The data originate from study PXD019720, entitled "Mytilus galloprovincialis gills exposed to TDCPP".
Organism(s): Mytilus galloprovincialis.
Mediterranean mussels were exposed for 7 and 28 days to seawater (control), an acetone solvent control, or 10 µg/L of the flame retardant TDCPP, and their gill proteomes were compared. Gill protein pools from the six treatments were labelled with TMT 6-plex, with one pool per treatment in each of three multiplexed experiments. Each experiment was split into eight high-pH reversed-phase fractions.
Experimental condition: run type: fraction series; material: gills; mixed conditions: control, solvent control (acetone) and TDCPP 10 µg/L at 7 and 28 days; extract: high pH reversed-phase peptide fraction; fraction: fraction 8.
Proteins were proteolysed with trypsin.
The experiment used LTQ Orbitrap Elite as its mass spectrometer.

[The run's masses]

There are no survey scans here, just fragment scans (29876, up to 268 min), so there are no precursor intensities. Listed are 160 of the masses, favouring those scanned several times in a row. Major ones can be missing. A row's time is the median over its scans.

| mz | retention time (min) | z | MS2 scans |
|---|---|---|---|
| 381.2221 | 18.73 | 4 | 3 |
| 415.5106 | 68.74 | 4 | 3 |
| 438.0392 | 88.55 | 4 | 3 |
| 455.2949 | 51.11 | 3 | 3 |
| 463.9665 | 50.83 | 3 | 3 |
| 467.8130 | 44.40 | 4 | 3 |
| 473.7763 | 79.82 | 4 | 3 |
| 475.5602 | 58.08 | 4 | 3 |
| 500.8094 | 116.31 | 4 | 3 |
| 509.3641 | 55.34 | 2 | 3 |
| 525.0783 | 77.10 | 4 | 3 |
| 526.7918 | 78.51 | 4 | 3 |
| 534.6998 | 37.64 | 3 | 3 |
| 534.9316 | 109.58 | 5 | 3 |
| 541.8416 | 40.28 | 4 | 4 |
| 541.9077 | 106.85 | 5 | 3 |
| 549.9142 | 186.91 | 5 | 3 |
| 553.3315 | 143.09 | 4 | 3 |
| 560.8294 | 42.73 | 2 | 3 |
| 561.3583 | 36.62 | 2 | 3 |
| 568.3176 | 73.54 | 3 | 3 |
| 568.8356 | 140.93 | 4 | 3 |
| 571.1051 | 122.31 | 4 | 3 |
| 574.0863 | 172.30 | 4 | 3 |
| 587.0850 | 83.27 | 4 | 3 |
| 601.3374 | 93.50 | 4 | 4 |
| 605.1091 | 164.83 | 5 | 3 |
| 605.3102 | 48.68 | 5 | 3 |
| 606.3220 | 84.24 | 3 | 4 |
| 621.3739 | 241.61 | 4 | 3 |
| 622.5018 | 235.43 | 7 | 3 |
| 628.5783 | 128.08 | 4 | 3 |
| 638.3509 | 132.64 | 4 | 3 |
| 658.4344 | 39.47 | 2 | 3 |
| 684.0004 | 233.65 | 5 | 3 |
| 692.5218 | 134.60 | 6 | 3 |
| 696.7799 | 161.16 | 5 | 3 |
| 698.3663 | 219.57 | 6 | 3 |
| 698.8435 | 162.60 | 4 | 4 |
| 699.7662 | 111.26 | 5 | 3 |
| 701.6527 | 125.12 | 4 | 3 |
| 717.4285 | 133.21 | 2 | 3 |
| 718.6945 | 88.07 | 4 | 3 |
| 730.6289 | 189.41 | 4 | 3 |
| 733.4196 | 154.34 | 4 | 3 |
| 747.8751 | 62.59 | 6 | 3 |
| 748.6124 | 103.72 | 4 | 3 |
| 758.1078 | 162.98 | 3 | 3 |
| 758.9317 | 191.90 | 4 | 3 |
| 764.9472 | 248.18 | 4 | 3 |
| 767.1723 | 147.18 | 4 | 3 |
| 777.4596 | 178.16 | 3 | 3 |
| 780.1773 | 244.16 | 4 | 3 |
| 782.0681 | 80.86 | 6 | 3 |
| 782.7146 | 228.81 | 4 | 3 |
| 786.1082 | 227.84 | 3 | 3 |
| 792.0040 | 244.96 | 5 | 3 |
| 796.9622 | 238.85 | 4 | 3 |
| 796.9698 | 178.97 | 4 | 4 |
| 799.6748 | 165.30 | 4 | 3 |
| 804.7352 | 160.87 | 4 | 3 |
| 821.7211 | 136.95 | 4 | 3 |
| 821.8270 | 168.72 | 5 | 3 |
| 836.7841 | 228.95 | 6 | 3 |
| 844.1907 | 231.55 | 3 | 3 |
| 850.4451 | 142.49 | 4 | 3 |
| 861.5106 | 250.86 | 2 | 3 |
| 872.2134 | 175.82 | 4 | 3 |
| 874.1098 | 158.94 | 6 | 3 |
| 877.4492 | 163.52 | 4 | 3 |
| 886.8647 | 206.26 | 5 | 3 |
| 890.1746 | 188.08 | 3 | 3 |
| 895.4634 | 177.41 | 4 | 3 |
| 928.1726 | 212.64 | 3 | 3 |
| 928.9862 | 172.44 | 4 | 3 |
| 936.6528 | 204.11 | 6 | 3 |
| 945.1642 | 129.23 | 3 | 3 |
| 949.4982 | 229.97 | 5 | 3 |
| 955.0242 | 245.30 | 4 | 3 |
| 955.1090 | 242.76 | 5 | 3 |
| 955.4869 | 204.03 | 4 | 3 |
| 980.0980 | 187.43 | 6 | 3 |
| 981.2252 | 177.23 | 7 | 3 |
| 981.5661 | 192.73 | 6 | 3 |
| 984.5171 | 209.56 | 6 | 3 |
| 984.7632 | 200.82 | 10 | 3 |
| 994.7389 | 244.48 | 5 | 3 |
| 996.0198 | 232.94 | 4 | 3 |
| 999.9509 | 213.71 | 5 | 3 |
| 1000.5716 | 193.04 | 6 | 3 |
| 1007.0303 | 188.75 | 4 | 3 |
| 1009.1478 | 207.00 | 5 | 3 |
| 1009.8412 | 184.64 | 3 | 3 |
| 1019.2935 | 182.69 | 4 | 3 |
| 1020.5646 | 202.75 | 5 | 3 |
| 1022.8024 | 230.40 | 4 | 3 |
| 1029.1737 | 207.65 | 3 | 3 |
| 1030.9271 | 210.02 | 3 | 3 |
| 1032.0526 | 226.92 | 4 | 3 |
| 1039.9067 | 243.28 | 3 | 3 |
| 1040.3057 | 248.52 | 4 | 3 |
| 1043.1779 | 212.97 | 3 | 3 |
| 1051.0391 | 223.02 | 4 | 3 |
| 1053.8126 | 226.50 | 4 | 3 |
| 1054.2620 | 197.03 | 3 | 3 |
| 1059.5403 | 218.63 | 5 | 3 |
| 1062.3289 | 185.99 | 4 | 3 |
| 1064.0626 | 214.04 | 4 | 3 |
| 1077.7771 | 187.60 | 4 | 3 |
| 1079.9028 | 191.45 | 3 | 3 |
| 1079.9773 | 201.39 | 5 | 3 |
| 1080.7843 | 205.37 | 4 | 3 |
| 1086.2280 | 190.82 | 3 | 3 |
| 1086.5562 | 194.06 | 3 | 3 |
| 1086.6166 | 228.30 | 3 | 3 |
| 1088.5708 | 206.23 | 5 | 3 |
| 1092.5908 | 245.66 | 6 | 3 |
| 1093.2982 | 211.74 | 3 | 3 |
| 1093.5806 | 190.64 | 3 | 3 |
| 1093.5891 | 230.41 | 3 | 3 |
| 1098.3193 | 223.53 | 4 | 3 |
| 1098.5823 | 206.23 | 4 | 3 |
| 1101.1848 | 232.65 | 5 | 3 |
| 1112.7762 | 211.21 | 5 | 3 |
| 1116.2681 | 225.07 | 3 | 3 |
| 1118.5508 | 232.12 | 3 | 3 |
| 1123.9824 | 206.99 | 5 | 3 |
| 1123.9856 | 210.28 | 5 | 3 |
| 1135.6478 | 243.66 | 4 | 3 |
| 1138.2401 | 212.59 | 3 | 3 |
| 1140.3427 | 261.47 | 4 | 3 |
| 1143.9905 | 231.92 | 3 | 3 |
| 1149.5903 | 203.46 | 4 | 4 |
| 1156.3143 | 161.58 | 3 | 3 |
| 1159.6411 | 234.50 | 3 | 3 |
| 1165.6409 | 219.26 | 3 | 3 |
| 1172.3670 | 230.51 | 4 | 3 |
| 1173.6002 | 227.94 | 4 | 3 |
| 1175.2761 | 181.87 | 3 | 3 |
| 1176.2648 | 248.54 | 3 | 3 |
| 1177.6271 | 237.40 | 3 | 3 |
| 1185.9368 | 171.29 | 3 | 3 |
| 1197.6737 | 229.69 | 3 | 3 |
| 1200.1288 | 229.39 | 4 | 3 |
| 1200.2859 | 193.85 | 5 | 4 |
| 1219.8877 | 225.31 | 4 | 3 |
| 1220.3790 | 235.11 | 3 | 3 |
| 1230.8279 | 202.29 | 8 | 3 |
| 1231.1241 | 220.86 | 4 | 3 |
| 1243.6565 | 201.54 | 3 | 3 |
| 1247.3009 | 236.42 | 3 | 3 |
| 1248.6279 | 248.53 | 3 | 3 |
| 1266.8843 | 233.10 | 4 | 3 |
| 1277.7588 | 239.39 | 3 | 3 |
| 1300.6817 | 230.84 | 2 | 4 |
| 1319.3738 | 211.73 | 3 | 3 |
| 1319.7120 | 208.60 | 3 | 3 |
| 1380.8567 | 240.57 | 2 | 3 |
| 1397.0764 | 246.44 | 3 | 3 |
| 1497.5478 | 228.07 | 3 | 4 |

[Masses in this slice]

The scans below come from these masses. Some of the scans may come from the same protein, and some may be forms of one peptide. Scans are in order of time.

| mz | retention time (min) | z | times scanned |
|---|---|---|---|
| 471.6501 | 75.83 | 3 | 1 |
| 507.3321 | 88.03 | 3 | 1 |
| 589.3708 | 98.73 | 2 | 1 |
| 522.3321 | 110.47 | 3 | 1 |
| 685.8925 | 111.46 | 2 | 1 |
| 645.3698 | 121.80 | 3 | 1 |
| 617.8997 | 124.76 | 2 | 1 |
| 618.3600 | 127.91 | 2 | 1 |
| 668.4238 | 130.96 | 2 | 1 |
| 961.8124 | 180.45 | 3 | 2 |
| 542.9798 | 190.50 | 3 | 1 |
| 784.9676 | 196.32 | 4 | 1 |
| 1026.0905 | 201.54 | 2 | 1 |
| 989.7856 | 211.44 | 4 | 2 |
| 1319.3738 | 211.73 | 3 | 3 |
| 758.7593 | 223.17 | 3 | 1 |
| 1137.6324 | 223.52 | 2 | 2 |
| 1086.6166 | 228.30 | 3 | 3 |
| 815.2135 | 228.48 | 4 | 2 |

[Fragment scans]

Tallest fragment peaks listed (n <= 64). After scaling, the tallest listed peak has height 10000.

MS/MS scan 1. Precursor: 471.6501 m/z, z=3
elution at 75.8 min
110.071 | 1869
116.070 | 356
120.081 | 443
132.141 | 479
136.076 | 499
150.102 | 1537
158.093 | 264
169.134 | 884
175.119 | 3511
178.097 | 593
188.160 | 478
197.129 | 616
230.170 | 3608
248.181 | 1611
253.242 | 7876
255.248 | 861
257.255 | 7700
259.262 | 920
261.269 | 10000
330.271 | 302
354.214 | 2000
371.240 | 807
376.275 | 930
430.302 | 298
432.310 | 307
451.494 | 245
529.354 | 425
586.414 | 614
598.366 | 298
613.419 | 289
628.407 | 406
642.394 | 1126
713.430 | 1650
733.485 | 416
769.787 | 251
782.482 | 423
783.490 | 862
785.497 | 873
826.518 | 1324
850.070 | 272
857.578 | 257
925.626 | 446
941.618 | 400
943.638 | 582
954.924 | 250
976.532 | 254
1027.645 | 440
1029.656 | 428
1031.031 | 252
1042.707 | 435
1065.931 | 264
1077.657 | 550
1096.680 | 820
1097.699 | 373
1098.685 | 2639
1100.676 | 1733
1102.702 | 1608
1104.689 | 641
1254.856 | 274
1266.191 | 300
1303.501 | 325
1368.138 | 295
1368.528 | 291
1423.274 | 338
Best hit: [+229.1629]-K[+229.1629]LAATVPVR - 0.95
Fragment annotation:
175.119,y1
371.240,y3
642.394,y6
713.430,y7
826.518,y8
943.638,b5
1042.707,b6
158.093,y1-NH3
354.214,y3-NH3
925.626,b5-H2O
230.170,whole tag

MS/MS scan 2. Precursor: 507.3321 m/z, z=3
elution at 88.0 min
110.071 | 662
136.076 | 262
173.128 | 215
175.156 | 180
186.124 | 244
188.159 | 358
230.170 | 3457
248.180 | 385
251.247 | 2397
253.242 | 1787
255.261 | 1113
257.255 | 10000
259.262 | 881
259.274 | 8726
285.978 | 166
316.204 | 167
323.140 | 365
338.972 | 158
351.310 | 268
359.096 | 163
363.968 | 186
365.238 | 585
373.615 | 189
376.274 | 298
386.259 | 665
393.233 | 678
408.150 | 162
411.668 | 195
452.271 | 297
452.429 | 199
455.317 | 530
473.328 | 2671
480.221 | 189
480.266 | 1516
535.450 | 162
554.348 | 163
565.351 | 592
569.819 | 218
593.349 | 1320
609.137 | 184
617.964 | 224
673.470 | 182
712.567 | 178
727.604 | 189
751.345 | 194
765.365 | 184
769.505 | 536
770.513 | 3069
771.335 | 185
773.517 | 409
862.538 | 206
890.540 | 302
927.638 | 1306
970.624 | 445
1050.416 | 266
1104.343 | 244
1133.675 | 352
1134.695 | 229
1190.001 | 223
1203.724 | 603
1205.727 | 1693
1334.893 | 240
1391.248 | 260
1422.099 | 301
Best hit: [+229.1629]-YSLPK[+229.1629]PK[+229.1629] - 0.45; or [+229.1629]-YSIPK[+229.1629]PK[+229.1629] - 0.45
Fragment annotation under the best match:
376.274,y1
473.328,y2
927.638,y4
393.233,b1
480.266,b2
593.349,b3
455.317,y2-H2O
365.238,a1
452.271,a2
565.351,a3
136.076,Y immonium
230.170,whole tag

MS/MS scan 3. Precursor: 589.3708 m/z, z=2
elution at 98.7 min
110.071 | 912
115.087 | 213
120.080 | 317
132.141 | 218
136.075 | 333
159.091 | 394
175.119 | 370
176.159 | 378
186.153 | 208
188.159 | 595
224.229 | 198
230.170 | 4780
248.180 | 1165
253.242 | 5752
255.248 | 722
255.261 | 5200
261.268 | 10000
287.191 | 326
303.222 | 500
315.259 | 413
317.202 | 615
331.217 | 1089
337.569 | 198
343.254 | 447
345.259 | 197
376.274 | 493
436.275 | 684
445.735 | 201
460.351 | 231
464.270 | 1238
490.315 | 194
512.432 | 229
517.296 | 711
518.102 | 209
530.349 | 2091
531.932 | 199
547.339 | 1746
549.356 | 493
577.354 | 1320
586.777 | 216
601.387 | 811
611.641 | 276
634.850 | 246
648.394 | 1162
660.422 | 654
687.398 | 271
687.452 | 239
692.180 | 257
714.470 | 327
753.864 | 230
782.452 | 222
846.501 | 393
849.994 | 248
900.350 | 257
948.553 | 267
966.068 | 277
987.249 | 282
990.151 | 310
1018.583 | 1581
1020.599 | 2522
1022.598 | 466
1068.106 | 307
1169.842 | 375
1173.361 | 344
Best hit: [+229.1629]-SFIAPGK[+229.1629] - 0.98
Fragment annotation:
376.274,y1
530.349,y3
601.387,y4
714.470,y5
317.202,b1
464.270,b2
577.354,b3
648.394,b4
436.275,a2
549.356,a3
120.080,F immonium
230.170,whole tag

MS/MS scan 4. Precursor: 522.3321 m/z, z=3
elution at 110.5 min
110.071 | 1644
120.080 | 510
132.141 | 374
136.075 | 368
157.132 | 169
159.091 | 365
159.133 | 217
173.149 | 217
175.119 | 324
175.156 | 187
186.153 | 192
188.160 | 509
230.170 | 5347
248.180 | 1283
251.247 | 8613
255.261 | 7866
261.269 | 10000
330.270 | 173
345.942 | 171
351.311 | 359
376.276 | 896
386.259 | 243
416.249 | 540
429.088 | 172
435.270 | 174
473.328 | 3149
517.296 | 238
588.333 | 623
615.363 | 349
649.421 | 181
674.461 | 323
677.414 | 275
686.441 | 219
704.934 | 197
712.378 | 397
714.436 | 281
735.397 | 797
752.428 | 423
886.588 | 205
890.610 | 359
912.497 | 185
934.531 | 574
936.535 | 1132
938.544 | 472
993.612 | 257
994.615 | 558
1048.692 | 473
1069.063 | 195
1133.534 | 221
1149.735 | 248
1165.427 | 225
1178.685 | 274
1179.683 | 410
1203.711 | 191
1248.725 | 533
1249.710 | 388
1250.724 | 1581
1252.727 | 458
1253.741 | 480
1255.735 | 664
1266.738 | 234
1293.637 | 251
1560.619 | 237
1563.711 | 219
Best hit: [+229.1629]-WTAFK[+229.1629]PK[+229.1629] - 0.90
Fragment annotation:
376.276,y1
473.328,y2
1048.692,y5
1149.735,y6
416.249,b1
517.296,b2
588.333,b3
735.397,b4
120.080,F immonium
159.091,W immonium
230.170,whole tag

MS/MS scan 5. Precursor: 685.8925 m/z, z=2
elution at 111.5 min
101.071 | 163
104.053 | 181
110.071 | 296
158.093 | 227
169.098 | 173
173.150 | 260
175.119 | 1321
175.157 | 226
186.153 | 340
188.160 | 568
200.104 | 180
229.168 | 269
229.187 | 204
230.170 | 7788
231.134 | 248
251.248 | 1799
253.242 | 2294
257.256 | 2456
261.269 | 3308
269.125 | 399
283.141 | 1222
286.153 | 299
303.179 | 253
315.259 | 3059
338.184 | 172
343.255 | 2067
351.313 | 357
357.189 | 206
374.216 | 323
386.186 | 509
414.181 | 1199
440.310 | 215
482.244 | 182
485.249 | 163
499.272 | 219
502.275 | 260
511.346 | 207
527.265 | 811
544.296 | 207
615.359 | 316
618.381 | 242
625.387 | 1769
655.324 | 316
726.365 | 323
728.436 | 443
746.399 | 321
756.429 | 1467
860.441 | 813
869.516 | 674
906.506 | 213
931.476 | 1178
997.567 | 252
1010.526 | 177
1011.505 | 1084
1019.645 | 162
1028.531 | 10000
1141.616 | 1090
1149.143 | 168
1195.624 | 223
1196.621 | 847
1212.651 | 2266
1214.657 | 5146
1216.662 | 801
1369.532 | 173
Best hit: [+229.1629]-LPANMLQAQR - 0.99
Fragment annotation:
175.119,y1
303.179,y2
374.216,y3
502.275,y4
615.359,y5
746.399,y6
860.441,y7
931.476,y8
1028.531,y9
343.255,b1
440.310,b2
511.346,b3
625.387,b4
756.429,b5
869.516,b6
997.567,b7
158.093,y1-NH3
286.153,y2-NH3
357.189,y3-NH3
485.249,y4-NH3
1011.505,y9-NH3
315.259,a1
728.436,a5
169.098,internal PA
200.104,internal QA
283.141,internal PAN
414.181,internal PANM
527.265,internal PANML
655.324,internal PANMLQ
101.071,Q immonium
104.053,M immonium
230.170,whole tag

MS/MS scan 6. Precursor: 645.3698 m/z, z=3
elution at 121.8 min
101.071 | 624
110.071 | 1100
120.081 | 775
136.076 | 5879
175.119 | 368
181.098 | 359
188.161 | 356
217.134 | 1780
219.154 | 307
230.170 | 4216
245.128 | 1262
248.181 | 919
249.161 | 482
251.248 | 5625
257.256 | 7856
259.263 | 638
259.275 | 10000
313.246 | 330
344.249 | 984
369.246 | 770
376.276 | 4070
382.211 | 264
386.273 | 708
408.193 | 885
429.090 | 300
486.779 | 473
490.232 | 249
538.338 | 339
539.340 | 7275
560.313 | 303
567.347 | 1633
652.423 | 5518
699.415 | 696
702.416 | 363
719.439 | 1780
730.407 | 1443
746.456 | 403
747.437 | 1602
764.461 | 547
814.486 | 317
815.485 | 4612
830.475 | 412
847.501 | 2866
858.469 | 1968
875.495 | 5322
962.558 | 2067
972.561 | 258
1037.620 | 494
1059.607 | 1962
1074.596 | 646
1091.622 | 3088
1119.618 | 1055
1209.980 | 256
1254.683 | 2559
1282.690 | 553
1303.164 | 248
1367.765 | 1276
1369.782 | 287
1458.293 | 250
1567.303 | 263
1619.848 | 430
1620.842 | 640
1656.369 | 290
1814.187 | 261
Best hit: [+229.1629]-RPTYQPFYLYK[+229.1629] - 0.99
Fragment annotation:
376.276,y1
539.340,y2
652.423,y3
815.485,y4
962.558,y5
1059.607,y6
386.273,b1
747.437,b4
875.495,b5
486.779,b6^2+
1119.618,b7
560.313,b7^2+
1282.690,b8
567.347,b3-NH3
730.407,b4-NH3
858.469,b5-NH3
719.439,a4
847.501,a5
1091.622,a7
1254.683,a8
217.134,internal PF-CO
245.128,internal PF
408.193,internal PFY
490.232,internal PTYQ
101.071,Q immonium
120.081,F immonium
136.076,Y immonium
230.170,whole tag

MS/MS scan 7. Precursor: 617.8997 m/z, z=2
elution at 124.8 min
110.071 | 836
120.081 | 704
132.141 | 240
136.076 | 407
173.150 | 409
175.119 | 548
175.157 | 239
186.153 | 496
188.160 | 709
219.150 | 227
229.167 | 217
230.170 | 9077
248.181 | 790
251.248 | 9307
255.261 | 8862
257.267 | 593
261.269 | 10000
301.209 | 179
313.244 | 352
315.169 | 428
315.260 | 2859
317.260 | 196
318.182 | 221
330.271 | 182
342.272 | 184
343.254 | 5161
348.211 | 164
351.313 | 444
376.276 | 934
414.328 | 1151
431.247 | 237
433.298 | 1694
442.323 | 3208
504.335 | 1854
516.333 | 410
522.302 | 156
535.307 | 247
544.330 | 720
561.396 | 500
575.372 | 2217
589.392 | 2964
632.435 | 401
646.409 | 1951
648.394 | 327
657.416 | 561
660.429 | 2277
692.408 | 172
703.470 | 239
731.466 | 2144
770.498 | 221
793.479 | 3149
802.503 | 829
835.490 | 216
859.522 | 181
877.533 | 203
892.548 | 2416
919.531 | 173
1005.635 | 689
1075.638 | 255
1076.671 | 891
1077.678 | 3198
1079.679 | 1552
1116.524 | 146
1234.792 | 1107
Best hit: [+229.1629]-LVFAAAGK[+229.1629] - 0.99
Fragment annotation:
376.276,y1
433.298,y2
504.335,y3
575.372,y4
646.409,y5
793.479,y6
892.548,y7
343.254,b1
442.323,b2
589.392,b3
660.429,b4
731.466,b5
802.503,b6
859.522,b7
315.260,a1
414.328,a2
561.396,a3
632.435,a4
703.470,a5
1234.792,p
318.182,internal VFA
120.081,F immonium
230.170,whole tag

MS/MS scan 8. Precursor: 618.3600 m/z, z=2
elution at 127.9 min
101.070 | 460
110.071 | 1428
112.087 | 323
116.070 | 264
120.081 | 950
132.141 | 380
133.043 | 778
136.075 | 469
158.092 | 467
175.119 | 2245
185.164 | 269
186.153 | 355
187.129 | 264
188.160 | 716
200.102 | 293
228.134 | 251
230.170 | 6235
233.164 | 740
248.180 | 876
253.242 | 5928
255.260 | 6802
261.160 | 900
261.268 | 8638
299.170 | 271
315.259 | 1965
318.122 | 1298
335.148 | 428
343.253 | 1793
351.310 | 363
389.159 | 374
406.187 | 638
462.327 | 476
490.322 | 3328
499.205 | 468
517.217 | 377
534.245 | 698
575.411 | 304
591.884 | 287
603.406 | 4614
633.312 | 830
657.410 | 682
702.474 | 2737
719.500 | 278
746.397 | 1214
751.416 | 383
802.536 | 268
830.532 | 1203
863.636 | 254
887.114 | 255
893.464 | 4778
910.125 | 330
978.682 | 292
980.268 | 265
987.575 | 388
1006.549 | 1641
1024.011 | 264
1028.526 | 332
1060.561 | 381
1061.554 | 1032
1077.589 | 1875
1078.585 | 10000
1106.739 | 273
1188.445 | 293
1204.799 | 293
Best hit: [+229.1629]-IFLVQAC[+57.0215]R - 0.95
Fragment annotation:
175.119,y1
335.148,y2
406.187,y3
534.245,y4
633.312,y5
746.397,y6
893.464,y7
343.253,b1
490.322,b2
603.406,b3
702.474,b4
830.532,b5
158.092,y1-NH3
318.122,y2-NH3
389.159,y3-NH3
517.217,y4-NH3
315.259,a1
462.327,a2
575.411,a3
802.536,a5
299.170,internal VQA
101.070,Q immonium
112.087,R-NH3 immonium
120.081,F immonium
133.043,C(cam) immonium
230.170,whole tag

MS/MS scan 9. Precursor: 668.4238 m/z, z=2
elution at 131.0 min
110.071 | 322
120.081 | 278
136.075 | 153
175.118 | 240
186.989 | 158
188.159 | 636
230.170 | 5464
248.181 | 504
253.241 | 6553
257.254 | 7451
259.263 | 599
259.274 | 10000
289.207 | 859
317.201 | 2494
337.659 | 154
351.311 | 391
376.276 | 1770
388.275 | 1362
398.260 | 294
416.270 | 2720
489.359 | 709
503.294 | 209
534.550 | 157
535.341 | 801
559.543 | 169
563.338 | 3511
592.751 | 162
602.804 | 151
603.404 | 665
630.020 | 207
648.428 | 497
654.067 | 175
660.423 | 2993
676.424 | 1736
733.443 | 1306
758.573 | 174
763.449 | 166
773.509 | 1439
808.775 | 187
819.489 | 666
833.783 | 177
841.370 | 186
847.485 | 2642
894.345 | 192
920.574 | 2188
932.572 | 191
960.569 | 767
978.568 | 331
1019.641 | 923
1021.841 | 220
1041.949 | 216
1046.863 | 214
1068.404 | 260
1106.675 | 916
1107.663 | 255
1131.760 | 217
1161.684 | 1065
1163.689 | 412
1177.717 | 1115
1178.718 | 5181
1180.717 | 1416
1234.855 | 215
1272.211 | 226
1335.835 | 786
Best hit: [+229.1629]-SVFLGNIK[+229.1629] - 0.99
Fragment annotation:
376.276,y1
489.359,y2
603.404,y3
660.423,y4
773.509,y5
920.574,y6
1019.641,y7
317.201,b1
416.270,b2
563.338,b3
676.424,b4
733.443,b5
847.485,b6
960.569,b7
398.260,b2-H2O
289.207,a1
388.275,a2
535.341,a3
648.428,a4
819.489,a6
932.572,a7
1335.835,p
120.081,F immonium
230.170,whole tag

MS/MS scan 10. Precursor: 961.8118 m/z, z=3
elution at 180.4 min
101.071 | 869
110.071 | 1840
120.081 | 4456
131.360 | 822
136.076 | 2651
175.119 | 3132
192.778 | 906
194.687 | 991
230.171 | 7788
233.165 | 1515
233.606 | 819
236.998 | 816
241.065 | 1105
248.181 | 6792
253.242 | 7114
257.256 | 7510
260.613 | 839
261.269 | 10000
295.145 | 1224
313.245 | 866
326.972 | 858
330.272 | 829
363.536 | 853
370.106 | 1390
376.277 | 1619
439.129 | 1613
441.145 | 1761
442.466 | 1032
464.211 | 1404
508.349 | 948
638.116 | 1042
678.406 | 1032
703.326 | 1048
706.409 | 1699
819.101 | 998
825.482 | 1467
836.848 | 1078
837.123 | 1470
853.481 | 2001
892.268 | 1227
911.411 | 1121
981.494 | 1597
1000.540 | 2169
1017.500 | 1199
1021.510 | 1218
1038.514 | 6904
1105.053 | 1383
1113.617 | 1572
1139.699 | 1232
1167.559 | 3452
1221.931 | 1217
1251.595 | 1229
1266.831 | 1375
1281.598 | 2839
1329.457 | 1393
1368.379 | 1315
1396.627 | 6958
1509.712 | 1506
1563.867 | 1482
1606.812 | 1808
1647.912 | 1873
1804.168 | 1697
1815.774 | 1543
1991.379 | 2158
Best hit: YGQK[+229.1629]FFLC[+57.0215]TLDNEGGSLFLSSDR - 0.99
Fragment annotation:
175.119,y1
464.211,y4
981.494,y9
1038.514,y10
1167.559,y11
1281.598,y12
1396.627,y13
1509.712,y14
706.409,b4
853.481,b5
1000.540,b6
1113.617,b7
678.406,a4
825.482,a5
101.071,Q immonium
120.081,F immonium
136.076,Y immonium
230.171,whole tag

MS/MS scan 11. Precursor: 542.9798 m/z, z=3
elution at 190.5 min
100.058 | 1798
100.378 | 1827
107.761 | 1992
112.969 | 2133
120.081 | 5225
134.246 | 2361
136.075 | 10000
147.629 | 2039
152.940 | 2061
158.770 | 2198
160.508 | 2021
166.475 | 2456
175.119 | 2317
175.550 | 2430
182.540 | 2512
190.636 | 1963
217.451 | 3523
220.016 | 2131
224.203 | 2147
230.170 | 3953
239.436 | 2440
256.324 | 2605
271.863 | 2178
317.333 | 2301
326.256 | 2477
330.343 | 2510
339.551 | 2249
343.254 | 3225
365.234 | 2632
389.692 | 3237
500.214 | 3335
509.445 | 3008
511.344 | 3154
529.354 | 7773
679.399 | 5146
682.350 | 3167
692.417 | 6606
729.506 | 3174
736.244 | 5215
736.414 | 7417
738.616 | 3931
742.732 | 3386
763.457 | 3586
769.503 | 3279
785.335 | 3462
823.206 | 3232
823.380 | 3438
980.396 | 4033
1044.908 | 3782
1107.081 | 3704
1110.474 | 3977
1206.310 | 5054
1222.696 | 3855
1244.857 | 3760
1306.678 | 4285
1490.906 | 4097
Best hit: [+229.1629]-IVSYAQGFMLLR - 0.99
Fragment annotation:
175.119,y1
679.399,y5
736.414,y6
343.254,b1
529.354,b3
692.417,b4
763.457,b5
511.344,b3-H2O
120.081,F immonium
136.075,Y immonium
230.170,whole tag

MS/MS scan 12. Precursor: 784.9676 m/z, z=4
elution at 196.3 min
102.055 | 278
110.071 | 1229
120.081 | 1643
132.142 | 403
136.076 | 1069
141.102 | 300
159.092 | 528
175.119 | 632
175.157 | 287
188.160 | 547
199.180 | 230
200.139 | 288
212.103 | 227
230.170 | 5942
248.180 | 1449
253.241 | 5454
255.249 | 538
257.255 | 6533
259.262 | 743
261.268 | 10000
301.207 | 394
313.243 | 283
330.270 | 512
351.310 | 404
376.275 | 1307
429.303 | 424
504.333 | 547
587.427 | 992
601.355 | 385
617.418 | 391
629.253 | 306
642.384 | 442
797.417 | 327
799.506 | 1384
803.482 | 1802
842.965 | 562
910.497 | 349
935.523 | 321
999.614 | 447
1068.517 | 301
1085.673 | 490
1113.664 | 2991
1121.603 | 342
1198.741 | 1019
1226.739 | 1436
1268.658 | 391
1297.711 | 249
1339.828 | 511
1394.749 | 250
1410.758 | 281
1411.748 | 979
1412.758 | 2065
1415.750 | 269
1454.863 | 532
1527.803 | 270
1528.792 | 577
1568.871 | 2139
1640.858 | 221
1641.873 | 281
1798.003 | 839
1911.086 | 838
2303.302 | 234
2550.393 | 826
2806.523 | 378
Best hit: [+229.1629]-K[+229.1629]PDLSNLLLDDFFK[+229.1629]GEIQK[+229.1629] - 0.99
Fragment annotation:
376.275,y1
504.333,y2
617.418,y3
803.482,y5
1454.863,y8
842.965,y10^2+
1798.003,y11
1911.086,y12
2550.393,y18
587.427,b1
799.506,b3
999.614,b5
1113.664,b6
1226.739,b7
1339.828,b8
1085.673,a6
102.055,E immonium
120.081,F immonium
230.170,whole tag

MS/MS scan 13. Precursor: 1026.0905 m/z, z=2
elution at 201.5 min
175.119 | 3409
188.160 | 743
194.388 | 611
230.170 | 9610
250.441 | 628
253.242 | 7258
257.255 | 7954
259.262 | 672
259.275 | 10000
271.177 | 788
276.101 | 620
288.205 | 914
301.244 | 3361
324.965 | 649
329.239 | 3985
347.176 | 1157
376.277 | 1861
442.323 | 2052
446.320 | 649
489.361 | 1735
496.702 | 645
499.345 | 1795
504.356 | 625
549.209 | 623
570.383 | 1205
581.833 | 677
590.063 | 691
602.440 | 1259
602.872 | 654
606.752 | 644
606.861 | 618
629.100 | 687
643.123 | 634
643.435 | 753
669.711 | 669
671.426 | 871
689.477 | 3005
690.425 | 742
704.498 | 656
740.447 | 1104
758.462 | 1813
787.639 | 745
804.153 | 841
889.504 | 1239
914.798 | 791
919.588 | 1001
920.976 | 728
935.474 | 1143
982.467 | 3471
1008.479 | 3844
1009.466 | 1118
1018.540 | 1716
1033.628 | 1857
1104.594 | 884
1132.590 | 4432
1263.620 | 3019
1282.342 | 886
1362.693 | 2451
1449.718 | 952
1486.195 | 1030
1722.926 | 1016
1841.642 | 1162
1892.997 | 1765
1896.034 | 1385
Best hit: [+229.1629]-VIGATSMENMVSLLK[+229.1629] - 0.99
Fragment annotation:
376.277,y1
489.361,y2
602.440,y3
689.477,y4
919.588,y6
1033.628,y7
581.833,y8^2+
1722.926,y14
329.239,b1
442.323,b2
499.345,b3
570.383,b4
671.426,b5
758.462,b6
889.504,b7
1018.540,b8
1132.590,b9
1263.620,b10
1362.693,b11
1449.718,b12
740.447,b6-H2O
301.244,a1
643.435,a5
1104.594,a9
230.170,whole tag

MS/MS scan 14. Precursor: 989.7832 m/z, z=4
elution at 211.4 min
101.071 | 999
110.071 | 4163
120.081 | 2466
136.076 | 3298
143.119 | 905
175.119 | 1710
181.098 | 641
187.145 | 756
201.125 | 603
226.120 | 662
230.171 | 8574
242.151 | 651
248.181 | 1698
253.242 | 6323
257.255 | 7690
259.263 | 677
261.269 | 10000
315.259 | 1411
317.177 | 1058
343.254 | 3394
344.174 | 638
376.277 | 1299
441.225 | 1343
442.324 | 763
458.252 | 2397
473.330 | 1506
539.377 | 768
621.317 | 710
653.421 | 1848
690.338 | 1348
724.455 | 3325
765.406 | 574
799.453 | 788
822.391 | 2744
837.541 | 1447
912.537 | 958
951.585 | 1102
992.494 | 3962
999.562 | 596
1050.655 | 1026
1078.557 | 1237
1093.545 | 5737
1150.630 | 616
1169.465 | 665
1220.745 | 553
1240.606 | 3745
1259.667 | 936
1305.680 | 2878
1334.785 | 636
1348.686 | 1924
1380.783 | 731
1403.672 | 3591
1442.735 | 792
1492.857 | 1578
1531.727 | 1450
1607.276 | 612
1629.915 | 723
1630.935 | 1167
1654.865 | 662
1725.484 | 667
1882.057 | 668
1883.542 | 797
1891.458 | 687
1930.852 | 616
Best hit: [+229.1629]-IPVNAINVNSQLHPINTVTGLQYFTGLNSYPWR - 0.99
Fragment annotation:
175.119,y1
458.252,y3
621.317,y4
822.391,y6
992.494,y8
1093.545,y9
1240.606,y10
1403.672,y11
1531.727,y12
343.254,b1
539.377,b3
653.421,b4
724.455,b5
837.541,b6
951.585,b7
1050.655,b8
1492.857,b12
1629.915,b13
344.174,y2-NH3
441.225,y3-NH3
690.338,y5-H2O
315.259,a1
201.125,internal TV
242.151,internal QL
101.071,Q immonium
110.071,H immonium
120.081,F immonium
136.076,Y immonium
230.171,whole tag

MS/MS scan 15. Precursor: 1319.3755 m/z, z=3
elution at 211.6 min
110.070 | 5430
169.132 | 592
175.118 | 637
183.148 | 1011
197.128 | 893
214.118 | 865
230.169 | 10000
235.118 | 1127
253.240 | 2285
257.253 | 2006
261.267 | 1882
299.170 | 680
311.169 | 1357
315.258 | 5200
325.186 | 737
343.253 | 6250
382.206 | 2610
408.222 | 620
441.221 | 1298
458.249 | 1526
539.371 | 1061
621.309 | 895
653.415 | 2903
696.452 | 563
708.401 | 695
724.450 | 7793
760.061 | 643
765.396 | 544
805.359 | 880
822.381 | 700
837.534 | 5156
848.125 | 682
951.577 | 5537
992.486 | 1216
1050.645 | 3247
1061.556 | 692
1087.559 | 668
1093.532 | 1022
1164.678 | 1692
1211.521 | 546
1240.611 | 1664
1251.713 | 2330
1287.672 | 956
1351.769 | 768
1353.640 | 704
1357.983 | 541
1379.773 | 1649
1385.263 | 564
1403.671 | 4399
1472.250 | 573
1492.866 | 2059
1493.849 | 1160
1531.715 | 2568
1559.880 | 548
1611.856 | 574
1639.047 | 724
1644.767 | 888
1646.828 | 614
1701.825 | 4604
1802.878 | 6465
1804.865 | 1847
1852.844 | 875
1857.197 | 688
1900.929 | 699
Same neutral mass as scan 14, in a different charge state and at about the same time. Shared peaks include that scan's y3, y4, y6, y8, y9, y10, y11 and y12.
Best hit: [+229.1629]-IPVNAINVNSQLHPINTVTGLQYFTGLNSYPWR - 0.99
Fragment annotation:
175.118,y1
458.249,y3
621.309,y4
822.381,y6
992.486,y8
1093.532,y9
1240.611,y10
1403.671,y11
1531.715,y12
1701.825,y14
1802.878,y15
343.253,b1
539.371,b3
653.415,b4
724.450,b5
837.534,b6
951.577,b7
1050.645,b8
1164.678,b9
1251.713,b10
1379.773,b11
1492.866,b12
441.221,y3-NH3
805.359,y6-NH3
315.258,a1
696.452,a5
169.132,internal PV-CO
197.128,internal PV
214.118,internal VN
235.118,internal HP
299.170,internal NAI
311.169,internal PVN
325.186,internal PIN
382.206,internal PVNA
110.070,H immonium
230.169,whole tag

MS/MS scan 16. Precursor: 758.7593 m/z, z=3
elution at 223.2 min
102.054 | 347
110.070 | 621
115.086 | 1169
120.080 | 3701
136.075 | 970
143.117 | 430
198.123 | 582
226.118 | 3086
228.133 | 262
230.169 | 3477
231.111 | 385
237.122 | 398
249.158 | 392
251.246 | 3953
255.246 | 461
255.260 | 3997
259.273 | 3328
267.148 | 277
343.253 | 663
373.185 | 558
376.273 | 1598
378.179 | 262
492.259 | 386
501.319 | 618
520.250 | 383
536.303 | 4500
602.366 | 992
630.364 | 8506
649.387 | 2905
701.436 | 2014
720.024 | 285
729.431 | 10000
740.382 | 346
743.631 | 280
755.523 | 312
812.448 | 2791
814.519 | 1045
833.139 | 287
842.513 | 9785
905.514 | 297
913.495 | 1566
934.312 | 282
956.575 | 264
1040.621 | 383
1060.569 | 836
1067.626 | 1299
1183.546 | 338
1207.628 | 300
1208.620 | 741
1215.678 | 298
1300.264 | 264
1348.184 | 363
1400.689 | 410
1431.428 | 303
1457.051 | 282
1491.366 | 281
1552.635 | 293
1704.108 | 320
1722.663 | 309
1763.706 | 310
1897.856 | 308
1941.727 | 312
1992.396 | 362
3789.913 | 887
Best hit: [+229.1629]-LGTEVLPQFFTYLC[+57.0215]K[+229.1629] - 0.99
Fragment annotation:
376.273,y1
536.303,y2
649.387,y3
812.448,y4
913.495,y5
1060.569,y6
1207.628,y7
343.253,b1
501.319,b3
630.364,b4
729.431,b5
842.513,b6
1067.626,b8
602.366,a4
701.436,a5
814.519,a6
198.123,internal PQ-CO
226.118,internal PQ
373.185,internal PQF
520.250,internal PQFF
102.054,E immonium
120.080,F immonium
136.075,Y immonium
230.169,whole tag

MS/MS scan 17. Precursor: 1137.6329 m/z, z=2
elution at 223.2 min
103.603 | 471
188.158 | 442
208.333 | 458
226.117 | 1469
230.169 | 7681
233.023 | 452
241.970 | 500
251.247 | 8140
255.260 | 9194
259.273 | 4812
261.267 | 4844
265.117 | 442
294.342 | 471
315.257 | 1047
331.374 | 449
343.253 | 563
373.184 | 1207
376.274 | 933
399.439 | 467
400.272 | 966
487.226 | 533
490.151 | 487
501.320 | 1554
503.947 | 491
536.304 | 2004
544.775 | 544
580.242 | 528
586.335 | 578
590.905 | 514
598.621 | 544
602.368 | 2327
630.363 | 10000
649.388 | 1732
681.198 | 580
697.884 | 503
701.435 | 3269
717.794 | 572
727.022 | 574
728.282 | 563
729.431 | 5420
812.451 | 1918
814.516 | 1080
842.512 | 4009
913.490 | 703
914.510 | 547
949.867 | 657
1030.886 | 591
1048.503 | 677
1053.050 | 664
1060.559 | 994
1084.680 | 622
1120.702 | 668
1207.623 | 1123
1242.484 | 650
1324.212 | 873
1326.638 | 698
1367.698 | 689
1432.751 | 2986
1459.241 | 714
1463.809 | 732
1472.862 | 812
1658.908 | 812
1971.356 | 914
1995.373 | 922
Same neutral mass as scan 16, in a different charge state and at about the same time. The peaks in common include that scan's b6, y1, y2, y3, y4, y5, y6 and y7.
Best hit: [+229.1629]-LGTEVLPQFFTYLC[+57.0215]K[+229.1629] - 0.99
Fragment annotation:
376.274,y1
536.304,y2
649.388,y3
812.451,y4
913.490,y5
1060.559,y6
1207.623,y7
1432.751,y9
343.253,b1
400.272,b2
501.320,b3
630.363,b4
729.431,b5
842.512,b6
315.257,a1
602.368,a4
701.435,a5
814.516,a6
373.184,internal PQF
230.169,whole tag

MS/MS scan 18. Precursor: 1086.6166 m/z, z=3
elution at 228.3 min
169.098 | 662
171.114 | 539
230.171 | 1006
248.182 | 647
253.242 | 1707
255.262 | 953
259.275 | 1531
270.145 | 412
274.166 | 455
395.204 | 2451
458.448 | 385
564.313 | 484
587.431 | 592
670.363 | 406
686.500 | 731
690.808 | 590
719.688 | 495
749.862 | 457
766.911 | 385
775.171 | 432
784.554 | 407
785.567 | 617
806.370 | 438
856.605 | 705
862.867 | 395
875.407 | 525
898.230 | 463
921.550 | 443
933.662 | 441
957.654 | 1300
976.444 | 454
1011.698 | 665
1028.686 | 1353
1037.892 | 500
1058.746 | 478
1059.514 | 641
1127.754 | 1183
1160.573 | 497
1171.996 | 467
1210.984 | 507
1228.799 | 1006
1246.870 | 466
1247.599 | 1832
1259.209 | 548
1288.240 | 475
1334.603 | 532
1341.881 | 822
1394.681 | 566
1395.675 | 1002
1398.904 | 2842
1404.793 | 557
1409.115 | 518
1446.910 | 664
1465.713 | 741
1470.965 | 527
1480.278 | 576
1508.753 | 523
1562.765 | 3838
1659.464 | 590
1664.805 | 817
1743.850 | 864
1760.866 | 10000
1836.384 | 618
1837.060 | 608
Best hit: [+229.1629]-K[+229.1629]VVATAVTLGVPTPAFSTALAFFDGYR - 0.99
Fragment annotation:
395.204,y3
875.407,y7
1059.514,y9
1160.573,y10
1247.599,y11
1394.681,y12
1465.713,y13
1562.765,y14
1760.866,y16
587.431,b1
686.500,b2
785.567,b3
856.605,b4
957.654,b5
1028.686,b6
1127.754,b7
1228.799,b8
1341.881,b9
1398.904,b10
1743.850,y16-NH3
169.098,internal PA
171.114,internal VA
270.145,internal TPA
230.171,whole tag

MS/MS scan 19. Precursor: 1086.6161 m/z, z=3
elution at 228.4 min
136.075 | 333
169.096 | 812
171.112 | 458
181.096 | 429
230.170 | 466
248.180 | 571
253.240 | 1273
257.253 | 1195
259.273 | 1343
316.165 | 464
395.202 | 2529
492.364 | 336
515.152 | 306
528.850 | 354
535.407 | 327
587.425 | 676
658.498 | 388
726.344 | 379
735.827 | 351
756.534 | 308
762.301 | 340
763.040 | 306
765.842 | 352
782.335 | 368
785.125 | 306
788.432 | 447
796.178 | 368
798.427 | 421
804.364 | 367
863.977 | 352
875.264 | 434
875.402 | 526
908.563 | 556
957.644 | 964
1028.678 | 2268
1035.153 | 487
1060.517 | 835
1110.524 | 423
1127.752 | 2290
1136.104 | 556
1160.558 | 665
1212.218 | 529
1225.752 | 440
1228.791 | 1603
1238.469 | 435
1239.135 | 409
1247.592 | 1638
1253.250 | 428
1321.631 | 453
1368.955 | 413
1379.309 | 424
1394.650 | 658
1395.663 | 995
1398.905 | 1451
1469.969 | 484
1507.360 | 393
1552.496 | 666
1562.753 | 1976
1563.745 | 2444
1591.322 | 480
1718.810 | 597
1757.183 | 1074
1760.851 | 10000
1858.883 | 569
The same precursor as scan 18 and at about the same time. Shared peaks include scan 18's b10, y3, y7, y10, y11, y12, y14 and y16.
Best hit: [+229.1629]-K[+229.1629]VVATAVTLGVPTPAFSTALAFFDGYR - 0.99
Fragment annotation:
395.202,y3
804.364,y6
875.402,y7
1160.558,y10
1247.592,y11
1394.650,y12
1562.753,y14
1760.851,y16
587.425,b1
957.644,b5
1028.678,b6
1127.752,b7
1228.791,b8
1398.905,b10
658.498,a2
169.096,internal PA
171.112,internal VA
316.165,internal PAF
136.075,Y immonium
230.170,whole tag
1395.663,y12 isotope
1563.745,y14 isotope

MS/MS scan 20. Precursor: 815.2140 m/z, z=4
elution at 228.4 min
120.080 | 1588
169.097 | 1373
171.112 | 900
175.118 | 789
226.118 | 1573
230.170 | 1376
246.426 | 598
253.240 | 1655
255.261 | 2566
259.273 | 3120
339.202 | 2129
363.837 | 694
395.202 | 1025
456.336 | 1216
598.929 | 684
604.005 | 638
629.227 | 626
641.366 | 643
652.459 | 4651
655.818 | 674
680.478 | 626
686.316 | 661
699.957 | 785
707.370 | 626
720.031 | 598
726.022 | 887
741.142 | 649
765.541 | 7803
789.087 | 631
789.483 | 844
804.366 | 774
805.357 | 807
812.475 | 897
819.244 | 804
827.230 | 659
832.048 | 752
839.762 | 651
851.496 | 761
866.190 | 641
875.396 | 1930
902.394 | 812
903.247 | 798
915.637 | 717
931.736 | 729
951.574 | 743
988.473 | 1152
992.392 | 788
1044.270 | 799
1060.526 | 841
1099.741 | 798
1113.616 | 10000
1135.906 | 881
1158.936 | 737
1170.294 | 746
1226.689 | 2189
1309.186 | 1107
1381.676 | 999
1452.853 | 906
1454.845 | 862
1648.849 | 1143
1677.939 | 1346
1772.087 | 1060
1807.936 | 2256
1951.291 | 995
The same neutral mass as scan 19, in a different charge state and at about the same time. Shared peaks include that scan's y3, y6 and y7.
Best hit: [+229.1629]-K[+229.1629]VVATAVTLGVPTPAFSTALAFFDGYR - 0.60
Fragment annotation:
175.118,y1
395.202,y3
804.366,y6
875.396,y7
988.473,y8
699.957,b10^2+
120.080,F immonium
230.170,whole tag

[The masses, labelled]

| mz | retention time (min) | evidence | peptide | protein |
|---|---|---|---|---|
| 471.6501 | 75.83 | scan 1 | [+229.1629]-K[+229.1629]LAATVPVR | Uncharacterized protein (A0A8B6CFP2) |
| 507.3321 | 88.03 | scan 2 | [+229.1629]-YSLPK[+229.1629]PK[+229.1629] (I or L uncertain) | Nacre apextrin-like protein 1 (A0A0K0PV08) |
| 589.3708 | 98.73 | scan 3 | [+229.1629]-SFIAPGK[+229.1629] | Caspase 7 (A0A8B6EQN3) |
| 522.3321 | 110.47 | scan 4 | [+229.1629]-WTAFK[+229.1629]PK[+229.1629] | Prostaglandin-H2 D-isomerase / glutathione transferase (A0A8B6DV09) |
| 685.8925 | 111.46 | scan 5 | [+229.1629]-LPANMLQAQR | 6-phosphogluconate dehydrogenase, decarboxylating (A0A8B6H4C2) |
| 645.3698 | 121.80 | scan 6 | [+229.1629]-RPTYQPFYLYK[+229.1629] | a variant or close relative of Nacre apextrin-like protein 1 (A0A0K0PV08) |
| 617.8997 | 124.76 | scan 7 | [+229.1629]-LVFAAAGK[+229.1629] | Prostaglandin-H2 D-isomerase / glutathione transferase (A0A8B6DV09) |
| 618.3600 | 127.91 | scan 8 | [+229.1629]-IFLVQAC[+57.0215]R | Caspase 7 (A0A8B6EQN3) |
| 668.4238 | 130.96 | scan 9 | [+229.1629]-SVFLGNIK[+229.1629] | 6-phosphogluconate dehydrogenase, decarboxylating (A0A8B6H4C2) |
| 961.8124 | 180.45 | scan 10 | YGQK[+229.1629]FFLC[+57.0215]TLDNEGGSLFLSSDR | Cilia- and flagella-associated protein 161 (A0A8B6F3H7) |
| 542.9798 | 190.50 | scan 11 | [+229.1629]-IVSYAQGFMLLR | 6-phosphogluconate dehydrogenase, decarboxylating (A0A8B6H4C2) |
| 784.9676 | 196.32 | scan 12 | [+229.1629]-K[+229.1629]PDLSNLLLDDFFK[+229.1629]GEIQK[+229.1629] | 6-phosphogluconate dehydrogenase, decarboxylating (A0A8B6H4C2) |
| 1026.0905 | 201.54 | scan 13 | [+229.1629]-VIGATSMENMVSLLK[+229.1629] | 6-phosphogluconate dehydrogenase, decarboxylating (A0A8B6H4C2) |
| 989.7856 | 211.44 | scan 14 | [+229.1629]-IPVNAINVNSQLHPINTVTGLQYFTGLNSYPWR | Protein TBATA (A0A8B6BVV3) |
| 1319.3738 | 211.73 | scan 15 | [+229.1629]-IPVNAINVNSQLHPINTVTGLQYFTGLNSYPWR | Protein TBATA (A0A8B6BVV3) |
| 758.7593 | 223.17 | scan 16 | [+229.1629]-LGTEVLPQFFTYLC[+57.0215]K[+229.1629] | Prostaglandin-H2 D-isomerase / glutathione transferase (A0A8B6DV09) |
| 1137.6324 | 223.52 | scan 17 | [+229.1629]-LGTEVLPQFFTYLC[+57.0215]K[+229.1629] | Prostaglandin-H2 D-isomerase / glutathione transferase (A0A8B6DV09) |
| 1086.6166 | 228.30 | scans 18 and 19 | [+229.1629]-K[+229.1629]VVATAVTLGVPTPAFSTALAFFDGYR | 6-phosphogluconate dehydrogenase, decarboxylating (A0A8B6H4C2) |
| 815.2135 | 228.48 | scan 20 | [+229.1629]-K[+229.1629]VVATAVTLGVPTPAFSTALAFFDGYR (uncertain) | 6-phosphogluconate dehydrogenase, decarboxylating (A0A8B6H4C2), if the peptide is right |

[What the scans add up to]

- Scans 2 and 6: 2 peptides of Nacre apextrin-like protein 1 (A0A0K0PV08) or of its close relatives.
- Scans 3 and 8: 2 peptides of Caspase 7 (MGAL_10B076107, A0A8B6EQN3). These scans cover residues 64-70 and 270-277 of its 383 residues.
- Scans 4, 7, 16 and 17: 3 peptides of Prostaglandin-H2 D-isomerase / glutathione transferase (MGAL_10B026013, A0A8B6DV09). These scans cover residues 21-28, 40-46 and 123-137 of its 208 residues.
- Scans 5, 9, 11, 12, 13, 18 and 19: 6 peptides of 6-phosphogluconate dehydrogenase, decarboxylating (MGAL_10B021916, A0A8B6H4C2). These scans cover residues 103-117, 378-389, 416-423, 429-447, 454-480 and 484-493 of its 529 residues. Scan 20 may belong here too.